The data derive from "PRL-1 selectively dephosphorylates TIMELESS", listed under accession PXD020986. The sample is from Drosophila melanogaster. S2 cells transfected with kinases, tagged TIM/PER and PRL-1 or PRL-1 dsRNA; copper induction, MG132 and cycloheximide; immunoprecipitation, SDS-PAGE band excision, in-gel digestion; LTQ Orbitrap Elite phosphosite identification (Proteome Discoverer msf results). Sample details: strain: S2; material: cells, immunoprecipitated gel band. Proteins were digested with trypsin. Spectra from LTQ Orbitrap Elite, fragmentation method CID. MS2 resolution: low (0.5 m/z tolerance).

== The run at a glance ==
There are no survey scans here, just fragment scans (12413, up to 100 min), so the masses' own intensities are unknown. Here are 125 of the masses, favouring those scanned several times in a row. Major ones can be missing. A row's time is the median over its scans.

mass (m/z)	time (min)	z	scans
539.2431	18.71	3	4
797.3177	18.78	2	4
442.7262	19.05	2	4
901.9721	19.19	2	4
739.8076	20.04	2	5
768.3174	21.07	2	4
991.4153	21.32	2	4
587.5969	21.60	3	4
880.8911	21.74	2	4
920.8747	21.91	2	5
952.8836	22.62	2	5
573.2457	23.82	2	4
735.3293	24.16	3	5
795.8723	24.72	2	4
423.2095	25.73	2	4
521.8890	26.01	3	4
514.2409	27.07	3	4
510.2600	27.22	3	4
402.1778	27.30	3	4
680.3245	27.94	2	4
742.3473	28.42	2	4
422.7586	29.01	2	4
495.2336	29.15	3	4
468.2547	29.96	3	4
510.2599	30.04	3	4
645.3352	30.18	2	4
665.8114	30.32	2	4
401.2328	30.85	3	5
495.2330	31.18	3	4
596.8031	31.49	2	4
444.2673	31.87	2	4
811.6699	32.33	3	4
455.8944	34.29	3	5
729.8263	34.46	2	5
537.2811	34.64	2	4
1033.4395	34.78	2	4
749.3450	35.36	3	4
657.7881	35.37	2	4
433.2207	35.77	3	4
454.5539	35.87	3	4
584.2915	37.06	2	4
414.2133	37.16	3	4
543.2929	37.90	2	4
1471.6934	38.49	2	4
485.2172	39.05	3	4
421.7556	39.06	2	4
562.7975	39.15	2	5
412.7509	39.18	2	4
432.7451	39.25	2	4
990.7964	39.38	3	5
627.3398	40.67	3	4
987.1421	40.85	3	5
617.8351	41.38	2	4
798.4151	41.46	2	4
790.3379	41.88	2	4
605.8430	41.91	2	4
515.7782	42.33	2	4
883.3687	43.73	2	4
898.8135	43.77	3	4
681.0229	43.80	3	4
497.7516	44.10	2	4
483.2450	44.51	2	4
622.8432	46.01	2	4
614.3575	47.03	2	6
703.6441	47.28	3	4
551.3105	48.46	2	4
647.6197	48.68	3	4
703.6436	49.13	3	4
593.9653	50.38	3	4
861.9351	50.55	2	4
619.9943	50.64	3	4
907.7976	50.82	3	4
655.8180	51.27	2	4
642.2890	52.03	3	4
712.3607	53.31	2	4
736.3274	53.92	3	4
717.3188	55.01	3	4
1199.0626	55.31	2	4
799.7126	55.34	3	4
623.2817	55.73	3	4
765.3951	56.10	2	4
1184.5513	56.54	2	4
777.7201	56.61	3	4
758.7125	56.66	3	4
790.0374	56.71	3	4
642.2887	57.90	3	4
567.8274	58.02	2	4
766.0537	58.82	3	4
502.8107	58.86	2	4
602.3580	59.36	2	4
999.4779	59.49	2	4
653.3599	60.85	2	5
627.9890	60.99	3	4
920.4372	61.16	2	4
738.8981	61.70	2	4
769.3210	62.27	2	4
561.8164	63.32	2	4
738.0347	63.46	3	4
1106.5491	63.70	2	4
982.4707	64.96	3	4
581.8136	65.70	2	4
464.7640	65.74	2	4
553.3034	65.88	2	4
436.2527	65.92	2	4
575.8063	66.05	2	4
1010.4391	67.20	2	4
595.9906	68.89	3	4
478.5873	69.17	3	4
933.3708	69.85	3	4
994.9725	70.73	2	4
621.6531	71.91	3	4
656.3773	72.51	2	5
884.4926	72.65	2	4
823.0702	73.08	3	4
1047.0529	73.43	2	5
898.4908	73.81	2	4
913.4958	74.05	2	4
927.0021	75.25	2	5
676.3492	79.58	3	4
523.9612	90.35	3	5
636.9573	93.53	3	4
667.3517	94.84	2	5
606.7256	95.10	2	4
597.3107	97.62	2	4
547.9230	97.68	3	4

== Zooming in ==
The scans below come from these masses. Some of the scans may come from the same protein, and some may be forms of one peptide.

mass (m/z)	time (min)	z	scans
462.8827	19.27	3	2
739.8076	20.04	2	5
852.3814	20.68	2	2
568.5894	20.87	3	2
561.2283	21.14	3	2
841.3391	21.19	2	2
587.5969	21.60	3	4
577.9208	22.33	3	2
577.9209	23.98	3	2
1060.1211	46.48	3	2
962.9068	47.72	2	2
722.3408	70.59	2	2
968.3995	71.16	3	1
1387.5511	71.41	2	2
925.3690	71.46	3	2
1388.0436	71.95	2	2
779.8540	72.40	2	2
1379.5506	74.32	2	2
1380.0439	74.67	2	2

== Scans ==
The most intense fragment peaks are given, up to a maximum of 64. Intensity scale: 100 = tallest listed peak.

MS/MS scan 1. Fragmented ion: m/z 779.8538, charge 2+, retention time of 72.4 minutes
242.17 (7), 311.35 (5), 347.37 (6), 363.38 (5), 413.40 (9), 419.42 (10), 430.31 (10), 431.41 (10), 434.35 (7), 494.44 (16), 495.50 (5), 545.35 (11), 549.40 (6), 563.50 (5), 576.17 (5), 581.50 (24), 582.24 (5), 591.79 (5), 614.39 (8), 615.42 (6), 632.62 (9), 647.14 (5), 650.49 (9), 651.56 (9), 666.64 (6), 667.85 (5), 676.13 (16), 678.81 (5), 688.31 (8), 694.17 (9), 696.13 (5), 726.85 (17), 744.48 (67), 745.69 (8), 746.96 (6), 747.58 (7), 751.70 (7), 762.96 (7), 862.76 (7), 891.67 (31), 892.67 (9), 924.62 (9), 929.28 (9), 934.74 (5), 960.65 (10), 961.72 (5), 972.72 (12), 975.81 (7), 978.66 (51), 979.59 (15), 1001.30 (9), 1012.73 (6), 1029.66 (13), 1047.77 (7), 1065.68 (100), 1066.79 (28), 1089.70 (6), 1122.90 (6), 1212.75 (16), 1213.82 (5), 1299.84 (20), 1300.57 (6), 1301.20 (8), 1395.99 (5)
Top hit: DGSSFSSFYSSFIK
Certainty: 99%
Source protein: Period circadian protein (per, P07663)
Identified fragments: 744.48 (y6), 891.67 (y7), 978.66 (y8), 1065.68 (y9), 1212.75 (y10), 1299.84 (y11), 694.17 (y12^2+), 347.37 (b4), 1047.77 (y9-18), 242.17 (b3-18), 494.44 (y4 or b5), 581.50 (y5 or b6), 650.49 (y11^2+ or b7-18), 960.65 (y8-18 or b9-18), 892.67 (y7 M+1), 979.59 (y8 M+1), 1066.79 (y9 M+1), 1213.82 (y10 M+1)

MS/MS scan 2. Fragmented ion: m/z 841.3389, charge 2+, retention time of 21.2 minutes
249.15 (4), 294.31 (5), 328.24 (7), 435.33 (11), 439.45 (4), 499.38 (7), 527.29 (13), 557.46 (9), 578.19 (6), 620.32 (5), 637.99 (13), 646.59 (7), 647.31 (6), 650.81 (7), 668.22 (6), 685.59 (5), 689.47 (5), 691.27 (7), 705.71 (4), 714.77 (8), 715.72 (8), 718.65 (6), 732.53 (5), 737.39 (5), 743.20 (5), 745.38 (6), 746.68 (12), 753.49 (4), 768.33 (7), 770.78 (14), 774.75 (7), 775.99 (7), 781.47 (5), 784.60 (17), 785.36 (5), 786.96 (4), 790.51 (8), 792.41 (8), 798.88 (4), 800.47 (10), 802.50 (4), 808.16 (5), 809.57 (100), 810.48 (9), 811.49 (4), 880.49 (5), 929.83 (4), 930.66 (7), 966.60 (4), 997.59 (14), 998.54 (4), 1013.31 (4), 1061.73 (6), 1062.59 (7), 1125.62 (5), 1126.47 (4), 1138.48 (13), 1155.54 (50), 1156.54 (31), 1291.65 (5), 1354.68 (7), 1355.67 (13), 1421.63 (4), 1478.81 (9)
Top hit: IM(ox)EHPEEDQTQHGD
Certainty: 99%
Source protein: Period circadian protein (per, P07663)
Identified fragments: 328.24 (y3), 557.46 (y5), 800.47 (y7), 1155.54 (y10), 1421.63 (y12), 527.29 (b4), 753.49 (b6), 997.59 (b8), 1125.62 (b9), 1354.68 (b11), 746.68 (b12^2+), 1138.48 (y10-17), 637.99 (y11-18^2+), 499.38 (a4), 998.54 (b8 M+1), 1126.47 (b9 M+1), 1156.54 (y10 M+1)

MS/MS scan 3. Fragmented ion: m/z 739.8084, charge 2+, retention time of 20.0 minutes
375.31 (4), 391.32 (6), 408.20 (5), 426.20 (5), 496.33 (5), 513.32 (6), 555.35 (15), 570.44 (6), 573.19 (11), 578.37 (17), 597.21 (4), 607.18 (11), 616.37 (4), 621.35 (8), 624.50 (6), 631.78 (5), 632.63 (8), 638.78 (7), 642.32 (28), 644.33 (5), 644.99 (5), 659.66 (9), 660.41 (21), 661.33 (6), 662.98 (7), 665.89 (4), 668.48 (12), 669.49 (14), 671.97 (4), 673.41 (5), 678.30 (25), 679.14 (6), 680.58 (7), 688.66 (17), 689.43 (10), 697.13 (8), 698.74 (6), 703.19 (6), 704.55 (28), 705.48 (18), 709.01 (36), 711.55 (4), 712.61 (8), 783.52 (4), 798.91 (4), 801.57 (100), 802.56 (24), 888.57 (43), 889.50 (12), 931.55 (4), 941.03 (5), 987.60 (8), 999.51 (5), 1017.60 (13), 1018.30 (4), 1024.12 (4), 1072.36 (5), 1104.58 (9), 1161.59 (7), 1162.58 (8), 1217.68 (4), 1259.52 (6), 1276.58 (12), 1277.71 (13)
Top hit: TTDGSESPPDTEKD
Certainty: 99%
Source protein: Period circadian protein (per, P07663)
Identified fragments: 391.32 (y3), 607.18 (y5), 704.55 (y6), 801.57 (y7), 888.57 (y8), 1017.60 (y9), 1104.58 (y10), 1161.59 (y11), 1276.58 (y12), 375.31 (b4), 678.30 (b7), 987.60 (b10), 1217.68 (b12), 783.52 (y7-18), 999.51 (y9-18), 660.41 (b7-18), 661.33 (b7-18 M+1), 679.14 (b7 M+1), 802.56 (y7 M+1), 889.50 (y8 M+1)

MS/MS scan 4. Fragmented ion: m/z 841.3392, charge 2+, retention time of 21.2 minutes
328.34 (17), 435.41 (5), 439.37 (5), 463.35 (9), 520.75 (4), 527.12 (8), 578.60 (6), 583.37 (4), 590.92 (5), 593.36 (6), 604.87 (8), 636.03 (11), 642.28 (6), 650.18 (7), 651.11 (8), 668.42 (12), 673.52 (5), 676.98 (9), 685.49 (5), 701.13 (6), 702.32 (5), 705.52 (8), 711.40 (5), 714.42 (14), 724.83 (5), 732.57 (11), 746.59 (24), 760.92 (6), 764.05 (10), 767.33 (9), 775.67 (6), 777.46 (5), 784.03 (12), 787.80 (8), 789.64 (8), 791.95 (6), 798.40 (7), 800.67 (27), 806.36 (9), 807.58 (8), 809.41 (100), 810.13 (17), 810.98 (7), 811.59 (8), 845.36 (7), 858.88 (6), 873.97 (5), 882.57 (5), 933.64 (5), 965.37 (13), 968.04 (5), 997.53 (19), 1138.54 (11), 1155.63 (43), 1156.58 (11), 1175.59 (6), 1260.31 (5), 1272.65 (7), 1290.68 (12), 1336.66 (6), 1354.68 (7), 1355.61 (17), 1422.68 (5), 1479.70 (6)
The same precursor as scan 2 and at about the same time. Shared peaks include scan 2's b4, b8, b11, b12^2+, y3, y7 and y10.
Top hit: IM(ox)EHPEEDQTQHGD
Certainty: 70%
Source protein: Period circadian protein (per, P07663), if the peptide is right
Identified fragments: 328.34 (y3), 685.49 (y6), 800.67 (y7), 1155.63 (y10), 578.60 (y10^2+), 711.40 (y12^2+), 527.12 (b4), 882.57 (b7), 997.53 (b8), 1354.68 (b11), 746.59 (b12^2+), 439.37 (y4-17), 668.42 (y6-17), 1138.54 (y10-17), 1336.66 (b11-18), 1156.58 (y10 M+1)

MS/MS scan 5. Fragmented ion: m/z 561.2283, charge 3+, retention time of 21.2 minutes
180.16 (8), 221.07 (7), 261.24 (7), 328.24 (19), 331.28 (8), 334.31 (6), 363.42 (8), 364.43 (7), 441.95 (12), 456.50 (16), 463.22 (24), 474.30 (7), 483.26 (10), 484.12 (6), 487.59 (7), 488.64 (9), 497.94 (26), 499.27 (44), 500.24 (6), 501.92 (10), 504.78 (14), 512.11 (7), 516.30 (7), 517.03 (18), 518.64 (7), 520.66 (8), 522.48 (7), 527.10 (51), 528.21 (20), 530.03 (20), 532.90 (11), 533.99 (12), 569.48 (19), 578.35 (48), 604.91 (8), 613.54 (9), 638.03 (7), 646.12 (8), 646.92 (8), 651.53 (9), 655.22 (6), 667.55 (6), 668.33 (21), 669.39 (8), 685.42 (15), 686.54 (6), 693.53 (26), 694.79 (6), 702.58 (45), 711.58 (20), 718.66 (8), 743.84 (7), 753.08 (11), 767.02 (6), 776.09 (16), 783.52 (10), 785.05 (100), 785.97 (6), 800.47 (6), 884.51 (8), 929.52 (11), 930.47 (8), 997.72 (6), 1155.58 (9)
The same neutral mass as scan 2, at another charge and at about the same time. Recurring here: scan 2's b4, y3, y7 and y10.
Top hit: IM(ox)EHPEEDQTQHGD
Certainty: 99%
Source protein: Period circadian protein (per, P07663)
Identified fragments: 328.24 (y3), 685.42 (y6), 800.47 (y7), 929.52 (y8), 530.03 (y9^2+), 1155.58 (y10), 578.35 (y10^2+), 646.92 (y11^2+), 711.58 (y12^2+), 785.05 (y13^2+), 261.24 (b2), 527.10 (b4), 441.95 (b7^2+), 499.27 (b8^2+), 668.33 (y6-17), 569.48 (y10-18^2+), 638.03 (y11-18^2+), 702.58 (y12-18^2+), 776.09 (y13-18^2+), 604.91 (b10-18^2+), 456.50 (y4 or y8-18^2+), 528.21 (b4 M+1), 669.39 (y6-17 M+1), 686.54 (y6 M+1), 930.47 (y8 M+1)

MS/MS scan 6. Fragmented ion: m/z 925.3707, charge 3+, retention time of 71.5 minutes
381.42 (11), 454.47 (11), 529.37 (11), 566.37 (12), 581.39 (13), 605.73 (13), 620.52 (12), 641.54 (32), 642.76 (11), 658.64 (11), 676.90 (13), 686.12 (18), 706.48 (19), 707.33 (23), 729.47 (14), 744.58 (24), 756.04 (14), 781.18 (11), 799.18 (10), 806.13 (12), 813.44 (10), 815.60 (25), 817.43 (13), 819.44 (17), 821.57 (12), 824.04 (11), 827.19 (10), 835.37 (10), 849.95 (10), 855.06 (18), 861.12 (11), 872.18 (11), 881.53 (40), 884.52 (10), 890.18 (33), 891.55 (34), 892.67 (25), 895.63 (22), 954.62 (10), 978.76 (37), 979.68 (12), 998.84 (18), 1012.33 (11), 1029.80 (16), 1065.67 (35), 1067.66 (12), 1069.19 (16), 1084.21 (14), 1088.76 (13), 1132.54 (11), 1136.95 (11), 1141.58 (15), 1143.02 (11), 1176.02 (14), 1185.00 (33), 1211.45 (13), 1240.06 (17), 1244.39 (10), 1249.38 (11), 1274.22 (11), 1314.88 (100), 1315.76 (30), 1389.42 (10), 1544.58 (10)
Relative to scan 1, the neutral mass is about 1215.40 Da heavier. Recurring here: scan 1's y6, y7, y8 and y9.
Top hit: YTDSNGNSDDM(ox)DGSSFSSFYSSFIK
Certainty: 90%
Source protein: Period circadian protein (per, P07663)
Identified fragments: 744.58 (y6), 891.55 (y7), 978.76 (y8), 1065.67 (y9), 1012.33 (y18^2+), 1069.19 (y19^2+), 954.62 (b9), 1314.88 (b24^2+), 729.47 (b14-18^2+), 1544.58 (b15-18), 890.18 (b17-18^2+), 581.39 (y5 or b5), 1088.76 (b20-18^2+ or y20-18^2+), 892.67 (y7 M+1), 979.68 (y8 M+1)

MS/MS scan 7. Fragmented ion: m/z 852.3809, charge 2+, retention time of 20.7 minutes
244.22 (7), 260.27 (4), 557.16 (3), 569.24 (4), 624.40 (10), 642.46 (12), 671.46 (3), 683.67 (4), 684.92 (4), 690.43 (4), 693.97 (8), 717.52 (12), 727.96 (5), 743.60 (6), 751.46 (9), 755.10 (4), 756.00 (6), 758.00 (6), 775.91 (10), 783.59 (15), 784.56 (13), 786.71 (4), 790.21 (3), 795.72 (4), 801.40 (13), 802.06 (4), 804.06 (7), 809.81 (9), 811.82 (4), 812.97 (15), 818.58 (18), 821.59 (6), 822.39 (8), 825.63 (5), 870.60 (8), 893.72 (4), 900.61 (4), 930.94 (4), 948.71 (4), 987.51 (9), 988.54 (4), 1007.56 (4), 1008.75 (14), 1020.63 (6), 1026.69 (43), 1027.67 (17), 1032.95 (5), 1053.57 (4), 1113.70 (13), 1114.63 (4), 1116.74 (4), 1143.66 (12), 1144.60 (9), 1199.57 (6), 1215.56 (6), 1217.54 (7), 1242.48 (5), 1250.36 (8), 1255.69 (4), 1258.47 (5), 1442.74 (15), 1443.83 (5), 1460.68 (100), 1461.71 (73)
Against scan 3, this peptide measures about 225.14 Da heavier. Shared peaks include that scan's b10 and b12. Shifted by that mass: scan 3's y7 to 1026.69 (y9 here), y8 to 1113.70 (y10 here).
Top hit: TTDGSESPPDTEKDPK
Certainty: 99%
Source protein: Period circadian protein (per, P07663)
Identified fragments: 244.22 (y2), 717.52 (y6), 1026.69 (y9), 1113.70 (y10), 693.97 (y13^2+), 751.46 (y14^2+), 802.06 (y15^2+), 987.51 (b10), 1217.54 (b12), 1460.68 (b14), 1199.57 (b12-18), 1442.74 (b14-18), 988.54 (b10 M+1), 1027.67 (y9 M+1), 1114.63 (y10 M+1), 1461.71 (b14 M+1)

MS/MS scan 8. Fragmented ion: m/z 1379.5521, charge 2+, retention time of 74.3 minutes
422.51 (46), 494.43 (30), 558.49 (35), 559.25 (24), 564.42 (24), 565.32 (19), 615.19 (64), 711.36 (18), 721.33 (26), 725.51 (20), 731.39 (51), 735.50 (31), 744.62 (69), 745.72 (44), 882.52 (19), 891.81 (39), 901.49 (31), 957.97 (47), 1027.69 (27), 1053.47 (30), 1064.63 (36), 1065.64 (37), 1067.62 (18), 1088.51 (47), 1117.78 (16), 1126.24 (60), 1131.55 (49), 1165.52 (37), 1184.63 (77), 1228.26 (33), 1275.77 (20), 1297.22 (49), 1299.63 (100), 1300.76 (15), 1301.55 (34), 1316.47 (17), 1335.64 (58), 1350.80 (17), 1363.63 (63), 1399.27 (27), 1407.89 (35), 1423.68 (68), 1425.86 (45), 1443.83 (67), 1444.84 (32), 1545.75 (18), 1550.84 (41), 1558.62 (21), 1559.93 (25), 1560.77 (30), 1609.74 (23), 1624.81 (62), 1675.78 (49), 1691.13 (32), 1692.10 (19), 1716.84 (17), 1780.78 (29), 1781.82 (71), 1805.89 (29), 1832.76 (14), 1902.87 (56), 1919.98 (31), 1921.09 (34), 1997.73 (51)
Against scan 6, this peptide measures about 16.00 Da lighter. Recurring here: that scan's y6, y7 and y9.
Top hit: YTDSNGNSDDMDGSSFSSFYSSFIK
Certainty: 90%
Source protein: Period circadian protein (per, P07663)
Identified fragments: 494.43 (y4), 744.62 (y6), 891.81 (y7), 1065.64 (y9), 1299.63 (y11), 1443.83 (y13), 1558.62 (y14), 1919.98 (y17), 1780.78 (b17), 735.50 (b7-17), 1675.78 (b16-18), 564.42 (b5-17 or y5-17), 1300.76 (y11 M+1), 1444.84 (y13 M+1), 1921.09 (y17 M+1)

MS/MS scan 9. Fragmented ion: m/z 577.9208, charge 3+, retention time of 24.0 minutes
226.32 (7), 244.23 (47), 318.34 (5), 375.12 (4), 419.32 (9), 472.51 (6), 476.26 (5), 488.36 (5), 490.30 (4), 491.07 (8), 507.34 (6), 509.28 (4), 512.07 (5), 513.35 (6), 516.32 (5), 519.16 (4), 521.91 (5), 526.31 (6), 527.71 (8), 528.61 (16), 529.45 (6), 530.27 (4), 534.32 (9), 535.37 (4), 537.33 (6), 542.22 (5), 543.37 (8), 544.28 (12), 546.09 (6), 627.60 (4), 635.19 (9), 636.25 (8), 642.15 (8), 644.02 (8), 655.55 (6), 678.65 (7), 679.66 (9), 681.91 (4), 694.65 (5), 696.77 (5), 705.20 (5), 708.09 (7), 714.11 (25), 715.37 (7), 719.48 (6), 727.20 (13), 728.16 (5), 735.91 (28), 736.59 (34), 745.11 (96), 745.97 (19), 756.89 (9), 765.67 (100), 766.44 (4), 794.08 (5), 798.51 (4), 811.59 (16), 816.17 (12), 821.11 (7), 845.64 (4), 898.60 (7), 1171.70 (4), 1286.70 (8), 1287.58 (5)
Relative to scan 7, the neutral mass is about 27.99 Da heavier. Recurring here: that scan's y2. Moved by the same mass, divided by the ion's charge: scan 7's y13^2+ to 708.09, y14^2+ to 765.67, y15^2+ to 816.17.
Top hit: TTDGSESPPDT(fo)EKDPK
Certainty: 60%
Other candidates: TTDGS(fo)ESPPDTEKDPK (10%); TTDGSES(fo)PPDTEKDPK (5%); TTDGSESPPDTEK(fo)DPK (5%)
Source protein: Period circadian protein (per, P07663), if the peptide is right
Identified fragments, assuming the first: 244.23 (y2), 527.71 (y9^2+), 679.66 (y12^2+), 708.09 (y13^2+), 765.67 (y14^2+), 816.17 (y15^2+), 544.28 (y15^3+), 375.12 (b4), 735.91 (b14-18^2+), 745.11 (b14^2+ or y6)

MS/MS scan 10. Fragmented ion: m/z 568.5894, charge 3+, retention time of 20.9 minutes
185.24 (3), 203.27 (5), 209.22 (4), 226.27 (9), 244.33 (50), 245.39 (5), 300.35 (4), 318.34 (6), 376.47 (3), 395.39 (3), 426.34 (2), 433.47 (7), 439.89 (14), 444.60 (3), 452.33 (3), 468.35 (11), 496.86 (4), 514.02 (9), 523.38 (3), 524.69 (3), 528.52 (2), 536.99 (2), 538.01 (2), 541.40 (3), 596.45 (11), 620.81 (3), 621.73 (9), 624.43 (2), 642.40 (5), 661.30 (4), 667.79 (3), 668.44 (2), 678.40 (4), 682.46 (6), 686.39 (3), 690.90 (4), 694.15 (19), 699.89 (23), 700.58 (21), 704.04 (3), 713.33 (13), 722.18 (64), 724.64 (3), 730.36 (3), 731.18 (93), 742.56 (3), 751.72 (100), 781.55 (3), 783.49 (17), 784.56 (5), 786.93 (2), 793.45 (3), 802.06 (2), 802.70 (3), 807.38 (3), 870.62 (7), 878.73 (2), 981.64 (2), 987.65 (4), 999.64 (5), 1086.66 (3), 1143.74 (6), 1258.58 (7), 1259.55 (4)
Same neutral mass as scan 7, at another charge and at about the same time. Recurring here: that scan's y13^2+, y14^2+ and y15^2+.
Top hit: TTDGSESPPDTEKDPK
Certainty: 90%
Source protein: Period circadian protein (per, P07663)
Identified fragments: 514.02 (y9^2+), 621.73 (y11^2+), 694.15 (y13^2+), 751.72 (y14^2+), 802.06 (y15^2+), 203.27 (b2), 678.40 (b7), 731.18 (b14^2+), 226.27 (y2-18), 244.33 (y2 or y4^2+), 722.18 (b14-18^2+ or b14-17^2+)

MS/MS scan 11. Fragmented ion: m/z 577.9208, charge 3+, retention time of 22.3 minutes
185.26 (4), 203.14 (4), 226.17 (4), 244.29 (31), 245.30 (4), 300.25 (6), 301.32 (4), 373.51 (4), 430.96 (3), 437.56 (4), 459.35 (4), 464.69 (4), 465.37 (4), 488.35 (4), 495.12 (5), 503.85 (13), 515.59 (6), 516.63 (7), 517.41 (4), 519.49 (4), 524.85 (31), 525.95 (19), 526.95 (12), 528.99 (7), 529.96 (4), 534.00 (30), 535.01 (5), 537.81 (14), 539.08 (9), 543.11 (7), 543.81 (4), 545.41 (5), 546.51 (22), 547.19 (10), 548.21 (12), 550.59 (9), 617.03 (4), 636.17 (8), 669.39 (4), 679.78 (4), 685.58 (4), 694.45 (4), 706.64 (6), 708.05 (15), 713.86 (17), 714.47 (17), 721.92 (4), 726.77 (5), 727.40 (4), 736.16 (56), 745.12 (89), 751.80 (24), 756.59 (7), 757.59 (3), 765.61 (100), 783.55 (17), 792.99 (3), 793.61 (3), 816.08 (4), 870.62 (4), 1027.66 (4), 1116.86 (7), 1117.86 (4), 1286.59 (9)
Top hit: TTDGSES(fo)PPDTEKDPK
Certainty: 40%
Other candidates: TTDGSESPPDT(fo)EKDPK (25%); TTDGS(fo)ESPPDTEKDPK (20%)
Source protein: Period circadian protein (per, P07663)
Identified fragments, assuming the first: 244.29 (y2), 465.37 (y8^2+), 708.05 (y13^2+), 765.61 (y14^2+), 816.08 (y15^2+), 203.14 (b2), 745.12 (b14^2+), 793.61 (b15^2+), 226.17 (y2-18), 736.16 (b14-18^2+ or b14-17^2+)

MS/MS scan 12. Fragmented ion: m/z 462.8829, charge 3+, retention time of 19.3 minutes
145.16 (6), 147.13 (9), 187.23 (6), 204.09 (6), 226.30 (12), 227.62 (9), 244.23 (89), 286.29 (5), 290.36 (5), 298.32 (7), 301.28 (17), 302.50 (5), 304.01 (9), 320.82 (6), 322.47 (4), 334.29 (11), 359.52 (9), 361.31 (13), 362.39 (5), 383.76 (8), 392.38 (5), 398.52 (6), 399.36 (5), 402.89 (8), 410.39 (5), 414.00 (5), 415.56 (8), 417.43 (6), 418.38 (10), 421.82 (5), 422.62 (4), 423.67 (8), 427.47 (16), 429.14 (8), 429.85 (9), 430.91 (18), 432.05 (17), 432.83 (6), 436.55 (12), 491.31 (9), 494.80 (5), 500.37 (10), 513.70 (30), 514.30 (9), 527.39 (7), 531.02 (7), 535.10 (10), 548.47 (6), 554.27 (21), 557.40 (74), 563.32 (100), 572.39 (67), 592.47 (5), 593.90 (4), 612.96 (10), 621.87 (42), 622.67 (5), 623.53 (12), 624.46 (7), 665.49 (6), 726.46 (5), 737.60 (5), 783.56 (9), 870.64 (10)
Compared with scan 10, this peptide measures about 317.12 Da lighter. Shared peaks include that scan's y9^2+ and y11^2+. Shifted by that mass, divided by the ion's charge: scan 10's b7 to 361.31 (b4 here), b14^2+ to 572.39 (b11^2+ here).
Top hit: GSESPPDTEKDPK
Certainty: 99%
Source protein: Period circadian protein (per, P07663)
Identified fragments: 147.13 (y1), 244.23 (y2), 513.70 (y9^2+), 557.40 (y10^2+), 621.87 (y11^2+), 665.49 (y12^2+), 145.16 (b2), 361.31 (b4), 572.39 (b11^2+), 226.30 (y2-18), 563.32 (b11-18^2+), 359.52 (y6^2+ or y3)

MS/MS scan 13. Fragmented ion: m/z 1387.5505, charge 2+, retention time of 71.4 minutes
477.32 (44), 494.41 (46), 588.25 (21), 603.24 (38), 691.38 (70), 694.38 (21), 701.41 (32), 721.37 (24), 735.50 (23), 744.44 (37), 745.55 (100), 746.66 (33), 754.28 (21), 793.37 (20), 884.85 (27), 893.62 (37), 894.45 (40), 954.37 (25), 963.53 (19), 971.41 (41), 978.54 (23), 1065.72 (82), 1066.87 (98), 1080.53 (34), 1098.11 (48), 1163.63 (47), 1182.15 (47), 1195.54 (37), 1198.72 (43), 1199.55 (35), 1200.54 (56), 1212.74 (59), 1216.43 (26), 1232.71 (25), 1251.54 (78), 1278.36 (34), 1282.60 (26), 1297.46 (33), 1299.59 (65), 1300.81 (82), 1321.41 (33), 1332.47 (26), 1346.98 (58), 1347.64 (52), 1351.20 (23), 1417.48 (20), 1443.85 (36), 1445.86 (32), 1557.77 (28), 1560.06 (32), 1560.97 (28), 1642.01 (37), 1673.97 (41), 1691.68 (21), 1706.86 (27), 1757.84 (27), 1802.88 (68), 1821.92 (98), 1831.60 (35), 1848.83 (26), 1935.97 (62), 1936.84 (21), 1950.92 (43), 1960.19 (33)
The same neutral mass as scan 6, at another charge and at about the same time. Shared peaks include scan 6's b9, y6, y8 and y9.
Top hit: YTDSNGNSDDM(ox)DGSSFSSFYSSFIK
Certainty: 90%
Source protein: Period circadian protein (per, P07663)
Identified fragments: 494.41 (y4), 744.44 (y6), 978.54 (y8), 1065.72 (y9), 1212.74 (y10), 1299.59 (y11), 1443.85 (y13), 1935.97 (y17), 954.37 (b9), 1216.43 (b11), 1282.60 (y11-17), 735.50 (b7-17), 1691.68 (b16-18), 1936.84 (y17 M+1)

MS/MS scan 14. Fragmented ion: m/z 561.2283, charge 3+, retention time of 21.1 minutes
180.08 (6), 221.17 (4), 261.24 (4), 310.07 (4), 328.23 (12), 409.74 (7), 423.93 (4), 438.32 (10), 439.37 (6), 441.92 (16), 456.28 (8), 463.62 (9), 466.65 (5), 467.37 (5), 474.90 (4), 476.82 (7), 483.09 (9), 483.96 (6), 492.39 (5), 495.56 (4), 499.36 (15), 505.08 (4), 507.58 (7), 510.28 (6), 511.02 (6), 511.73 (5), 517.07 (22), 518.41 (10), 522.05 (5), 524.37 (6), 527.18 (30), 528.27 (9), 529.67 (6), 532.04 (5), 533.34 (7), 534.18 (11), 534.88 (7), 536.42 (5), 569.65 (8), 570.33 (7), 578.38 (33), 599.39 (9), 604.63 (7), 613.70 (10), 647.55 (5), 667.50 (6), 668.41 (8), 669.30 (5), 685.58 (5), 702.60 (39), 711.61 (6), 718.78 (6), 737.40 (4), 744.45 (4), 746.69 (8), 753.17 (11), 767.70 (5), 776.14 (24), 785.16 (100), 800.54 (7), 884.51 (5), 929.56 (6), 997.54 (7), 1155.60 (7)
Same precursor as scan 5 and at about the same time. Recurring here: that scan's b8^2+, y3, y7, y8, y9^2+, y10, y10^2+ and y13^2+.
Top hit: IM(ox)EHPEEDQTQHGD
Certainty: 99%
Source protein: Period circadian protein (per, P07663)
Identified fragments: 328.23 (y3), 456.28 (y4), 800.54 (y7), 929.56 (y8), 529.67 (y9^2+), 1155.60 (y10), 578.38 (y10^2+), 785.16 (y13^2+), 261.24 (b2), 527.18 (b4), 753.17 (b6), 441.92 (b7^2+), 997.54 (b8), 499.36 (b8^2+), 613.70 (b10^2+), 746.69 (b12^2+), 517.07 (b13^3+), 310.07 (y3-18), 438.32 (y4-18), 569.65 (y10-18^2+ or y10-17^2+), 776.14 (y13-18^2+ or y13-17^2+), 528.27 (b4 M+1)

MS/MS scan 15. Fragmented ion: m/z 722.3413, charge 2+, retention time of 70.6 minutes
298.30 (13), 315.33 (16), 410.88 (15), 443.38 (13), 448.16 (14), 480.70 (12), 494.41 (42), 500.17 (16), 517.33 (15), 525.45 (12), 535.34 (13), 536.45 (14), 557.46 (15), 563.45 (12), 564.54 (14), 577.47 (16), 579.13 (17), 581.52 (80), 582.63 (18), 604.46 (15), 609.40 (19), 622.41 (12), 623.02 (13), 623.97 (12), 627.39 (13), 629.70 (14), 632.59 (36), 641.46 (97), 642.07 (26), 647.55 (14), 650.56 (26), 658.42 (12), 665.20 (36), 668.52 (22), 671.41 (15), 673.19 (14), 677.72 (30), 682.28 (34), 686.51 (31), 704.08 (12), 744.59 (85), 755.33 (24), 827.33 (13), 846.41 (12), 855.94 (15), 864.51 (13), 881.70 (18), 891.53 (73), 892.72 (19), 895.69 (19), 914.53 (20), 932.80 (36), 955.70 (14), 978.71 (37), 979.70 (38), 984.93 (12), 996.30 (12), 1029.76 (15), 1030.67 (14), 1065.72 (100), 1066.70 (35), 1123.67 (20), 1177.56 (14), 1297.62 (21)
Against scan 1, this peptide measures about 115.02 Da lighter. Recurring here: scan 1's y6, y7, y8 and y9.
Top hit: GSSFSSFYSSFIK
Certainty: 99%
Source protein: Period circadian protein (per, P07663)
Identified fragments: 494.41 (y4), 581.52 (y5), 744.59 (y6), 891.53 (y7), 978.71 (y8), 1065.72 (y9), 650.56 (y11^2+), 1297.62 (b12), 563.45 (y5-18), 564.54 (y5-17), 535.34 (b6-18), 582.63 (y5 M+1), 892.72 (y7 M+1), 1066.70 (y9 M+1)

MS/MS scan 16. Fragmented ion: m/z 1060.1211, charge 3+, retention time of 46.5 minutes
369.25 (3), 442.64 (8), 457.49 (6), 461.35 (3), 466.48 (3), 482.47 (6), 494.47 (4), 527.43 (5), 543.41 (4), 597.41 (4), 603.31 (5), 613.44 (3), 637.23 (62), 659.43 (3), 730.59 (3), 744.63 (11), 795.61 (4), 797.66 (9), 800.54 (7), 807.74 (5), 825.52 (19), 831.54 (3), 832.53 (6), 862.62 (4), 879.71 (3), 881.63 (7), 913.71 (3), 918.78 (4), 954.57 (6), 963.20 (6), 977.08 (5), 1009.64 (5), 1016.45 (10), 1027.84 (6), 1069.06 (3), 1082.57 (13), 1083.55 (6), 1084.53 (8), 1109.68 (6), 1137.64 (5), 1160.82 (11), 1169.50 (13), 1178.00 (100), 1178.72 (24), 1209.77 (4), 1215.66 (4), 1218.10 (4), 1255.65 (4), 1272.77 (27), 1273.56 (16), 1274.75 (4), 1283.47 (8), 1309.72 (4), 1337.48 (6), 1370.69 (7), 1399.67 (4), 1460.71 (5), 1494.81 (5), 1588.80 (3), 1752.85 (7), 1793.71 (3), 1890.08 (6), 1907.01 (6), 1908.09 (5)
Top hit: EVPDSSPIPSVM(ox)GDYNSDPPC(cam)SSSNPANNK
Certainty: 90%
Source protein: Period circadian protein (per, P07663)
Identified fragments: 543.41 (y5), 744.63 (y7), 831.54 (y8), 918.78 (y9), 1272.77 (y12), 637.23 (y12^2+), 1588.80 (y15), 825.52 (b8), 1009.64 (b10), 1907.01 (b18), 1218.10 (b23^2+), 1370.69 (y13-17), 597.41 (b6-18), 1309.72 (b25-18^2+), 797.66 (a8), 1908.09 (b18 M+1)

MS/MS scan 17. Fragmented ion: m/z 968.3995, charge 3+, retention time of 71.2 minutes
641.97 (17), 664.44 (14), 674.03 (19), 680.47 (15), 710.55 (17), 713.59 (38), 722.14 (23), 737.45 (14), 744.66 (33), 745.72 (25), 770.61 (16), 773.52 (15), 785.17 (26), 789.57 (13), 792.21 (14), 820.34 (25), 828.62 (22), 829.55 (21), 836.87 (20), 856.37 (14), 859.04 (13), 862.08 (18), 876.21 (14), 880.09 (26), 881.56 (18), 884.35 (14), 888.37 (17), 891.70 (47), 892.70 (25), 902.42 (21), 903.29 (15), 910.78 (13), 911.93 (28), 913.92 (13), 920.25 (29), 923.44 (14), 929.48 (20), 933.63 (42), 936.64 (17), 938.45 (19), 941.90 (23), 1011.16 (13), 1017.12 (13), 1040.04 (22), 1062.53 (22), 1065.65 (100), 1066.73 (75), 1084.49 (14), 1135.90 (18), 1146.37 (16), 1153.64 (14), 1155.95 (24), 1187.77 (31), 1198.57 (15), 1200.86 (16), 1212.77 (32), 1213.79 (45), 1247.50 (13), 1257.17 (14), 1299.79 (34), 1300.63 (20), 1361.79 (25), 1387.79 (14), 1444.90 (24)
Top hit: KYTDSN(deam)GNSDDM(ox)DGSSFSSFYSSFIK
Certainty: 30%
Other candidates: KYTDSNGNSDDM(ox)DGSSFSSFYSSFIK picked at isotope +1 (5%); KYTDSNGN(deam)SDDM(ox)DGSSFSSFYSSFIK (5%)
Source protein: Period circadian protein (per, P07663), if the peptide is right
Identified fragments, assuming the first: 744.66 (y6), 891.70 (y7), 1065.65 (y9), 1212.77 (y10), 1299.79 (y11), 881.56 (b8), 1198.57 (b11), 920.25 (b17^2+), 713.59 (y13-18^2+), 892.70 (y7 M+1), 1066.73 (y9 M+1), 1300.63 (y11 M+1)

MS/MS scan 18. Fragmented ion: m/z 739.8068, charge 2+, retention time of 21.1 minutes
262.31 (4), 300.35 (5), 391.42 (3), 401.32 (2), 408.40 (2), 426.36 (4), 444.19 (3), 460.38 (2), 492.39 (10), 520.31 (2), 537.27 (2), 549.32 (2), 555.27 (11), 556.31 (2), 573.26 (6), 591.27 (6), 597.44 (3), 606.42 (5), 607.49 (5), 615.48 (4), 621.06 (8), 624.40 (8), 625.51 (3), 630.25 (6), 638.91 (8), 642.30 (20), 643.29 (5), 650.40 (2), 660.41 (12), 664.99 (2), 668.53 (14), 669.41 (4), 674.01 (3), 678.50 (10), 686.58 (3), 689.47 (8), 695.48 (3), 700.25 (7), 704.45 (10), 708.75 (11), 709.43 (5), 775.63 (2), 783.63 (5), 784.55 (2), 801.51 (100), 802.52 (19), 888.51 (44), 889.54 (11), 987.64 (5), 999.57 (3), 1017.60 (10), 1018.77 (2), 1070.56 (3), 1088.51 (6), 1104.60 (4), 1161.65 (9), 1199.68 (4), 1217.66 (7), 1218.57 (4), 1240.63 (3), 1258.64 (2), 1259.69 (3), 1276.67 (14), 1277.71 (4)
The same precursor as scan 3. Recurring here: scan 3's y5, y6, y7, y8, y9, y10, y11 and y12.
Top hit: TTDGSESPPDTEKD
Certainty: 99%
Source protein: Period circadian protein (per, P07663)
Identified fragments: 262.31 (y2), 391.42 (y3), 492.39 (y4), 607.49 (y5), 704.45 (y6), 801.51 (y7), 401.32 (y7^2+), 888.51 (y8), 1017.60 (y9), 1104.60 (y10), 1161.65 (y11), 1276.67 (y12), 638.91 (y12^2+), 689.47 (y13^2+), 591.27 (b6), 678.50 (b7), 987.64 (b10), 1088.51 (b11), 1217.66 (b12), 999.57 (y9-18), 1258.64 (y12-18), 1259.69 (y12-17), 300.35 (b3-18), 573.26 (b6-18), 660.41 (b7-18), 1070.56 (b11-18), 1199.68 (b12-18), 650.40 (a7), 802.52 (y7 M+1), 889.54 (y8 M+1), 1018.77 (y9 M+1), 1218.57 (b12 M+1), 1277.71 (y12 M+1)

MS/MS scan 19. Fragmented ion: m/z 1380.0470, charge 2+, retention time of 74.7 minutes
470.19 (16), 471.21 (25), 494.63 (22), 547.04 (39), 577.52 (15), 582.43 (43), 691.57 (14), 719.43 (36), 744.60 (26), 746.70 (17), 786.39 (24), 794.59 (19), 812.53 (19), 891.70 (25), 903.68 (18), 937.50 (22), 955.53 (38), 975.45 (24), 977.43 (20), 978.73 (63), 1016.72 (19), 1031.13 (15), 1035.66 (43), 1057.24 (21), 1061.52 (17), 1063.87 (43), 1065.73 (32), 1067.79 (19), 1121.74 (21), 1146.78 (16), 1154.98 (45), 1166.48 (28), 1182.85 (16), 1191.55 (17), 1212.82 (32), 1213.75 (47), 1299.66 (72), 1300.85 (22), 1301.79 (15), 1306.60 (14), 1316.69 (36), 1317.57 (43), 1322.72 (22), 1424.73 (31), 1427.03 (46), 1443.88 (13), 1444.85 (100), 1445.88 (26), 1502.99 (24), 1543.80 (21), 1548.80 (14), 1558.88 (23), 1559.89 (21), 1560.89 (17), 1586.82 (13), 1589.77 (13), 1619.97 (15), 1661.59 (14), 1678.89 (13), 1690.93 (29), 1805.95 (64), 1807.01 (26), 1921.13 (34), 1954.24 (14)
Top hit: YTDSN(deam)GNSDDMDGSSFSSFYSSFIK
Certainty: 30%
Other candidates: YTDSNGN(deam)SDDMDGSSFSSFYSSFIK (10%)
Source protein: Period circadian protein (per, P07663), if the peptide is right
Identified fragments, assuming the first: 494.63 (y4), 744.60 (y6), 891.70 (y7), 978.73 (y8), 1065.73 (y9), 1212.82 (y10), 1443.88 (y13), 1558.88 (y14), 582.43 (b5), 955.53 (b9), 1316.69 (b12), 937.50 (b9-18), 812.53 (a8), 1299.66 (y11 or b12-17), 1559.89 (y14 M+1)

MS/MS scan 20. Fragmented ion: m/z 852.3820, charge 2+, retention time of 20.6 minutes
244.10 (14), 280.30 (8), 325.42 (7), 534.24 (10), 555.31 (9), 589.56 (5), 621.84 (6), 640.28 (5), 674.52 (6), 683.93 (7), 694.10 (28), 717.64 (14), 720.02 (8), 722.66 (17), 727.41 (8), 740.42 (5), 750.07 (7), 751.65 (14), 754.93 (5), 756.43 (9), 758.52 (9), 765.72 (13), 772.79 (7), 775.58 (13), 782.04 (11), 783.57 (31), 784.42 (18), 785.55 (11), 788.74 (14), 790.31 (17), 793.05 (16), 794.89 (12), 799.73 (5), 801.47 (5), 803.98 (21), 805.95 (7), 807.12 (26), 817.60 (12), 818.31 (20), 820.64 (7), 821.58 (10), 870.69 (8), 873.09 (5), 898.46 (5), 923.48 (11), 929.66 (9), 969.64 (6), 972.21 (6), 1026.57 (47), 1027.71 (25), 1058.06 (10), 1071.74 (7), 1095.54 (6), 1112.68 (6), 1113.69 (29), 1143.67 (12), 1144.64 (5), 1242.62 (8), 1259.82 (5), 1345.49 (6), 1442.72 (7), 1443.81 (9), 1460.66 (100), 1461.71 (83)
Same precursor as scan 7 and at about the same time. Shared peaks include scan 7's b14, y2, y6, y9, y10, y13^2+ and y14^2+.
Top hit: TTDGSESPPDTEKDPK
Certainty: 99%
Source protein: Period circadian protein (per, P07663)
Identified fragments: 244.10 (y2), 717.64 (y6), 929.66 (y8), 1026.57 (y9), 1113.69 (y10), 1242.62 (y11), 621.84 (y11^2+), 694.10 (y13^2+), 751.65 (y14^2+), 775.58 (b8), 1345.49 (b13), 1460.66 (b14), 1095.54 (y10-18), 793.05 (y15-18^2+), 969.64 (b10-18), 1442.72 (b14-18), 1443.81 (b14-17), 1027.71 (y9 M+1), 1461.71 (b14 M+1)

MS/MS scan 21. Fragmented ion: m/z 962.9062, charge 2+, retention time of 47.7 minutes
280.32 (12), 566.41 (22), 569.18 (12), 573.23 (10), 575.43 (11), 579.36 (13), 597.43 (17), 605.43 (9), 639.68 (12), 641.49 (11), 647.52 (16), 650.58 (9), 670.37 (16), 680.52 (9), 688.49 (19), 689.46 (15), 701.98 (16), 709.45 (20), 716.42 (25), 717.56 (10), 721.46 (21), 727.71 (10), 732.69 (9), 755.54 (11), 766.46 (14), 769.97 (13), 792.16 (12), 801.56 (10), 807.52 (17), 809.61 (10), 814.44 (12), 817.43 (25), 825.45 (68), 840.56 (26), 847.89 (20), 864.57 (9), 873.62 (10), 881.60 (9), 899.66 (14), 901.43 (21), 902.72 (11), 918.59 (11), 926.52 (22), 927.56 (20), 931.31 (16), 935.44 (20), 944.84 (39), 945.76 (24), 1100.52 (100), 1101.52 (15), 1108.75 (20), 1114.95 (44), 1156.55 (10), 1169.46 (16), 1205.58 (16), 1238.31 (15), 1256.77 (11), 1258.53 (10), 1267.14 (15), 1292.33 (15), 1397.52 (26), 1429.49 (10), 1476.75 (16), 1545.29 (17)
Top hit: EVPDSSPIPSVM(ox)GDYNSD
Certainty: 45%
Source protein: Period circadian protein (per, P07663), if the peptide is right
Identified fragments: 670.37 (y6), 817.43 (y7), 1100.52 (y10), 1397.52 (y13), 825.45 (b8), 1108.75 (b11), 597.43 (b6-18), 807.52 (b8-18), 1101.52 (y10 M+1)

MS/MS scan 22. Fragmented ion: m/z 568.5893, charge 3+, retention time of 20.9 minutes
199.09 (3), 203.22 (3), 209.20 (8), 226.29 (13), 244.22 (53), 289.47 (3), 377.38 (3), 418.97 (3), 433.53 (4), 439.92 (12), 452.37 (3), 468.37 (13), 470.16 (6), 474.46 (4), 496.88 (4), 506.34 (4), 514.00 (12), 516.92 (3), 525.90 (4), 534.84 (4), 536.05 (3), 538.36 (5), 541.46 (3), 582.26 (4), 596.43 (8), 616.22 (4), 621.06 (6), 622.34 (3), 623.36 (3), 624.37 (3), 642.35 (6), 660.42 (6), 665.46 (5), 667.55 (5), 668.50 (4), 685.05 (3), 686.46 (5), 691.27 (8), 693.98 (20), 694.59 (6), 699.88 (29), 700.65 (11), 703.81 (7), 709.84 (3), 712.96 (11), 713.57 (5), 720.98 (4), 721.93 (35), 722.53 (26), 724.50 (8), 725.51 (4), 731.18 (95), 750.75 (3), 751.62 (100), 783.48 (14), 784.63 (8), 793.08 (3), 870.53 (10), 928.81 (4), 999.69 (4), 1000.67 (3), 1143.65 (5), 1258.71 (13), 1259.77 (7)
The same precursor as scan 10 and at about the same time. Recurring here: that scan's b2, b14^2+, y9^2+, y13^2+ and y14^2+.
Top hit: TTDGSESPPDTEKDPK
Certainty: 90%
Source protein: Period circadian protein (per, P07663)
Identified fragments: 244.22 (y2), 616.22 (y5), 514.00 (y9^2+), 665.46 (y12^2+), 693.98 (y13^2+), 751.62 (y14^2+), 203.22 (b2), 731.18 (b14^2+), 226.29 (y2-18), 721.93 (b14-18^2+)

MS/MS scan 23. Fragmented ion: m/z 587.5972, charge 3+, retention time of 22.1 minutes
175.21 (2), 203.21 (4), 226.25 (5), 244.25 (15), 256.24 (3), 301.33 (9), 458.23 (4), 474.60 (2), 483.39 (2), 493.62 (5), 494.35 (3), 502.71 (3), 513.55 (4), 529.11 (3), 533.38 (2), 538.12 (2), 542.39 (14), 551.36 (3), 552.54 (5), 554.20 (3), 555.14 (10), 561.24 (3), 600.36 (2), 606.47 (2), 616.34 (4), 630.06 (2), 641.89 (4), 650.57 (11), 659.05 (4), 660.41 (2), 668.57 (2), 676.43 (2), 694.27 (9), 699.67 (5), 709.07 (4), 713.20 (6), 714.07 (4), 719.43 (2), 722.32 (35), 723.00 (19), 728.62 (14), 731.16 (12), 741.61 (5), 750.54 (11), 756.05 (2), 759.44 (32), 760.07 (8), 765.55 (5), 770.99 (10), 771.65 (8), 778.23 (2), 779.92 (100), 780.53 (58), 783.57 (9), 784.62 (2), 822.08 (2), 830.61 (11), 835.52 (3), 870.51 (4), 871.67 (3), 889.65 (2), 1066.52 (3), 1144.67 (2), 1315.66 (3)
Top hit: TTDGSESPPD(cam)TEKDPK
Certainty: 40%
Other candidates: TTDGSESPPDTEKD(cam)PK (10%); TTDGSESPPDTE(cam)KDPK (10%); TTDGSESPPDTEK(cam)DPK (5%)
Source protein: Period circadian protein (per, P07663), if the peptide is right
Identified fragments, assuming the first: 244.25 (y2), 616.34 (y5), 542.39 (y9^2+), 650.57 (y11^2+), 694.27 (y12^2+), 722.32 (y13^2+), 779.92 (y14^2+), 830.61 (y15^2+), 203.21 (b2), 759.44 (b14^2+), 226.25 (y2-18), 1066.52 (y9-17), 770.99 (y14-18^2+), 771.65 (y14-17^2+), 750.54 (b14-18^2+), 175.21 (a2)

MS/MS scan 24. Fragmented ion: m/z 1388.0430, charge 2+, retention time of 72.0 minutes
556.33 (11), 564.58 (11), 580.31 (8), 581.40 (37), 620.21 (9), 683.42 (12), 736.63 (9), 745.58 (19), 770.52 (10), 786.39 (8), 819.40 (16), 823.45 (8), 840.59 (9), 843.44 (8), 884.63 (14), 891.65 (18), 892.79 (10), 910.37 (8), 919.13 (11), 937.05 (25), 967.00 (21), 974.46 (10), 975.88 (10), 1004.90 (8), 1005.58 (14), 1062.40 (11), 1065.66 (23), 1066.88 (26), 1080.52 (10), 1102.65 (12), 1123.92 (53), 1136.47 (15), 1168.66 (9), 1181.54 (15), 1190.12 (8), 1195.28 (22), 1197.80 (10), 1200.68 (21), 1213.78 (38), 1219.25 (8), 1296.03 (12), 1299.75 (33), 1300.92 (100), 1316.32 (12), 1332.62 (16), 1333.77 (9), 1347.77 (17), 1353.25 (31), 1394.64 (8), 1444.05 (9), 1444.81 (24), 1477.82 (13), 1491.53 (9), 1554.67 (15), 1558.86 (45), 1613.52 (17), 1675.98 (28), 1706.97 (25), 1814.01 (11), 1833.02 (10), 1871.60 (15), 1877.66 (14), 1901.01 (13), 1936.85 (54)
Relative to scan 8, the neutral mass is about 16.98 Da heavier. Shared peaks include that scan's y7, y9, y11 and y14.
Top hit: YTDSN(deam)GNSDDM(ox)DGSSFSSFYSSFIK
Certainty: 60%
Other candidates: YTDSNGN(deam)SDDM(ox)DGSSFSSFYSSFIK (5%)
Source protein: Period circadian protein (per, P07663), if the peptide is right
Identified fragments, assuming the first: 581.40 (y5), 891.65 (y7), 1065.66 (y9), 1299.75 (y11), 1558.86 (y14), 1332.62 (b12), 823.45 (b8-17), 892.79 (y7 M+1), 1333.77 (b12 M+1)

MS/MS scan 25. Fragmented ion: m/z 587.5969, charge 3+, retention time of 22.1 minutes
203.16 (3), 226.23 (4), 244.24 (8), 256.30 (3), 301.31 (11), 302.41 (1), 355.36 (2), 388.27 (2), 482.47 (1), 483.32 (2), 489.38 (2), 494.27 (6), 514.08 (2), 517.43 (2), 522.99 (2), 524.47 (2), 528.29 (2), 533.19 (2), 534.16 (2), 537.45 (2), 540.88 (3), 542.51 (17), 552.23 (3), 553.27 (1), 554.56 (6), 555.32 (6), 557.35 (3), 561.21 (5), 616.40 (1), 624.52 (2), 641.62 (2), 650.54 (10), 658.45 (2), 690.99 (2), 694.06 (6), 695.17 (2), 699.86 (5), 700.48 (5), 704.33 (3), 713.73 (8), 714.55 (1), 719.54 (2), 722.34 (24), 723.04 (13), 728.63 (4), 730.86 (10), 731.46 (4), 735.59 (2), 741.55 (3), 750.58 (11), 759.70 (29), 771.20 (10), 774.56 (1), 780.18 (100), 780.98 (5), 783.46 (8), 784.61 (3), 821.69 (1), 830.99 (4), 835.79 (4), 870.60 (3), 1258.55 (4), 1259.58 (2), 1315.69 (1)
Top hit: none found

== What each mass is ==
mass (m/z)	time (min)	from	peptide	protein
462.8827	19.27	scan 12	GSESPPDTEKDPK	per
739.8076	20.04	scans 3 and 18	TTDGSESPPDTEKD	per
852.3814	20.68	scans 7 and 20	TTDGSESPPDTEKDPK	per
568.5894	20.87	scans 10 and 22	TTDGSESPPDTEKDPK	per
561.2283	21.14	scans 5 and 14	IM(ox)EHPEEDQTQHGD	per
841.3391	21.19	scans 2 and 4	IM(ox)EHPEEDQTQHGD	per
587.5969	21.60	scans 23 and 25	TTDGSESPPD(cam)TEKDPK (only a guess)	per, if the peptide is right
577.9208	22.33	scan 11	TTDGSES(fo)PPDTEKDPK (site uncertain)	per
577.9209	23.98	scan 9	TTDGSESPPDT(fo)EKDPK (uncertain)	per, if the peptide is right
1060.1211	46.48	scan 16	EVPDSSPIPSVM(ox)GDYNSDPPC(cam)SSSNPANNK	per
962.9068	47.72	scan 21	EVPDSSPIPSVM(ox)GDYNSD (only a guess)	per, if the peptide is right
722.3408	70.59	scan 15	GSSFSSFYSSFIK	per
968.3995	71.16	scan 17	KYTDSN(deam)GNSDDM(ox)DGSSFSSFYSSFIK (only a guess)	per, if the peptide is right
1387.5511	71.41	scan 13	YTDSNGNSDDM(ox)DGSSFSSFYSSFIK	per
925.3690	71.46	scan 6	YTDSNGNSDDM(ox)DGSSFSSFYSSFIK	per
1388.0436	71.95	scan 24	YTDSN(deam)GNSDDM(ox)DGSSFSSFYSSFIK (uncertain)	per, if the peptide is right
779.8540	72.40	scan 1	DGSSFSSFYSSFIK	per
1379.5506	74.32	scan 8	YTDSNGNSDDMDGSSFSSFYSSFIK	per
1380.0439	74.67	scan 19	YTDSN(deam)GNSDDMDGSSFSSFYSSFIK (only a guess)	per, if the peptide is right

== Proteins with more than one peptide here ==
- Scans 1, 2, 3, 5, 6, 7, 8, 10, 11, 12, 13, 14, 15, 16, 18, 20 and 22: 8 peptides of Period circadian protein (per, P07663). These scans cover residues 1125-1154, 1156-1196 and 1210-1223 of its 1224 residues. Scans 4, 9, 17, 19, 21, 23 and 24 may belong here too.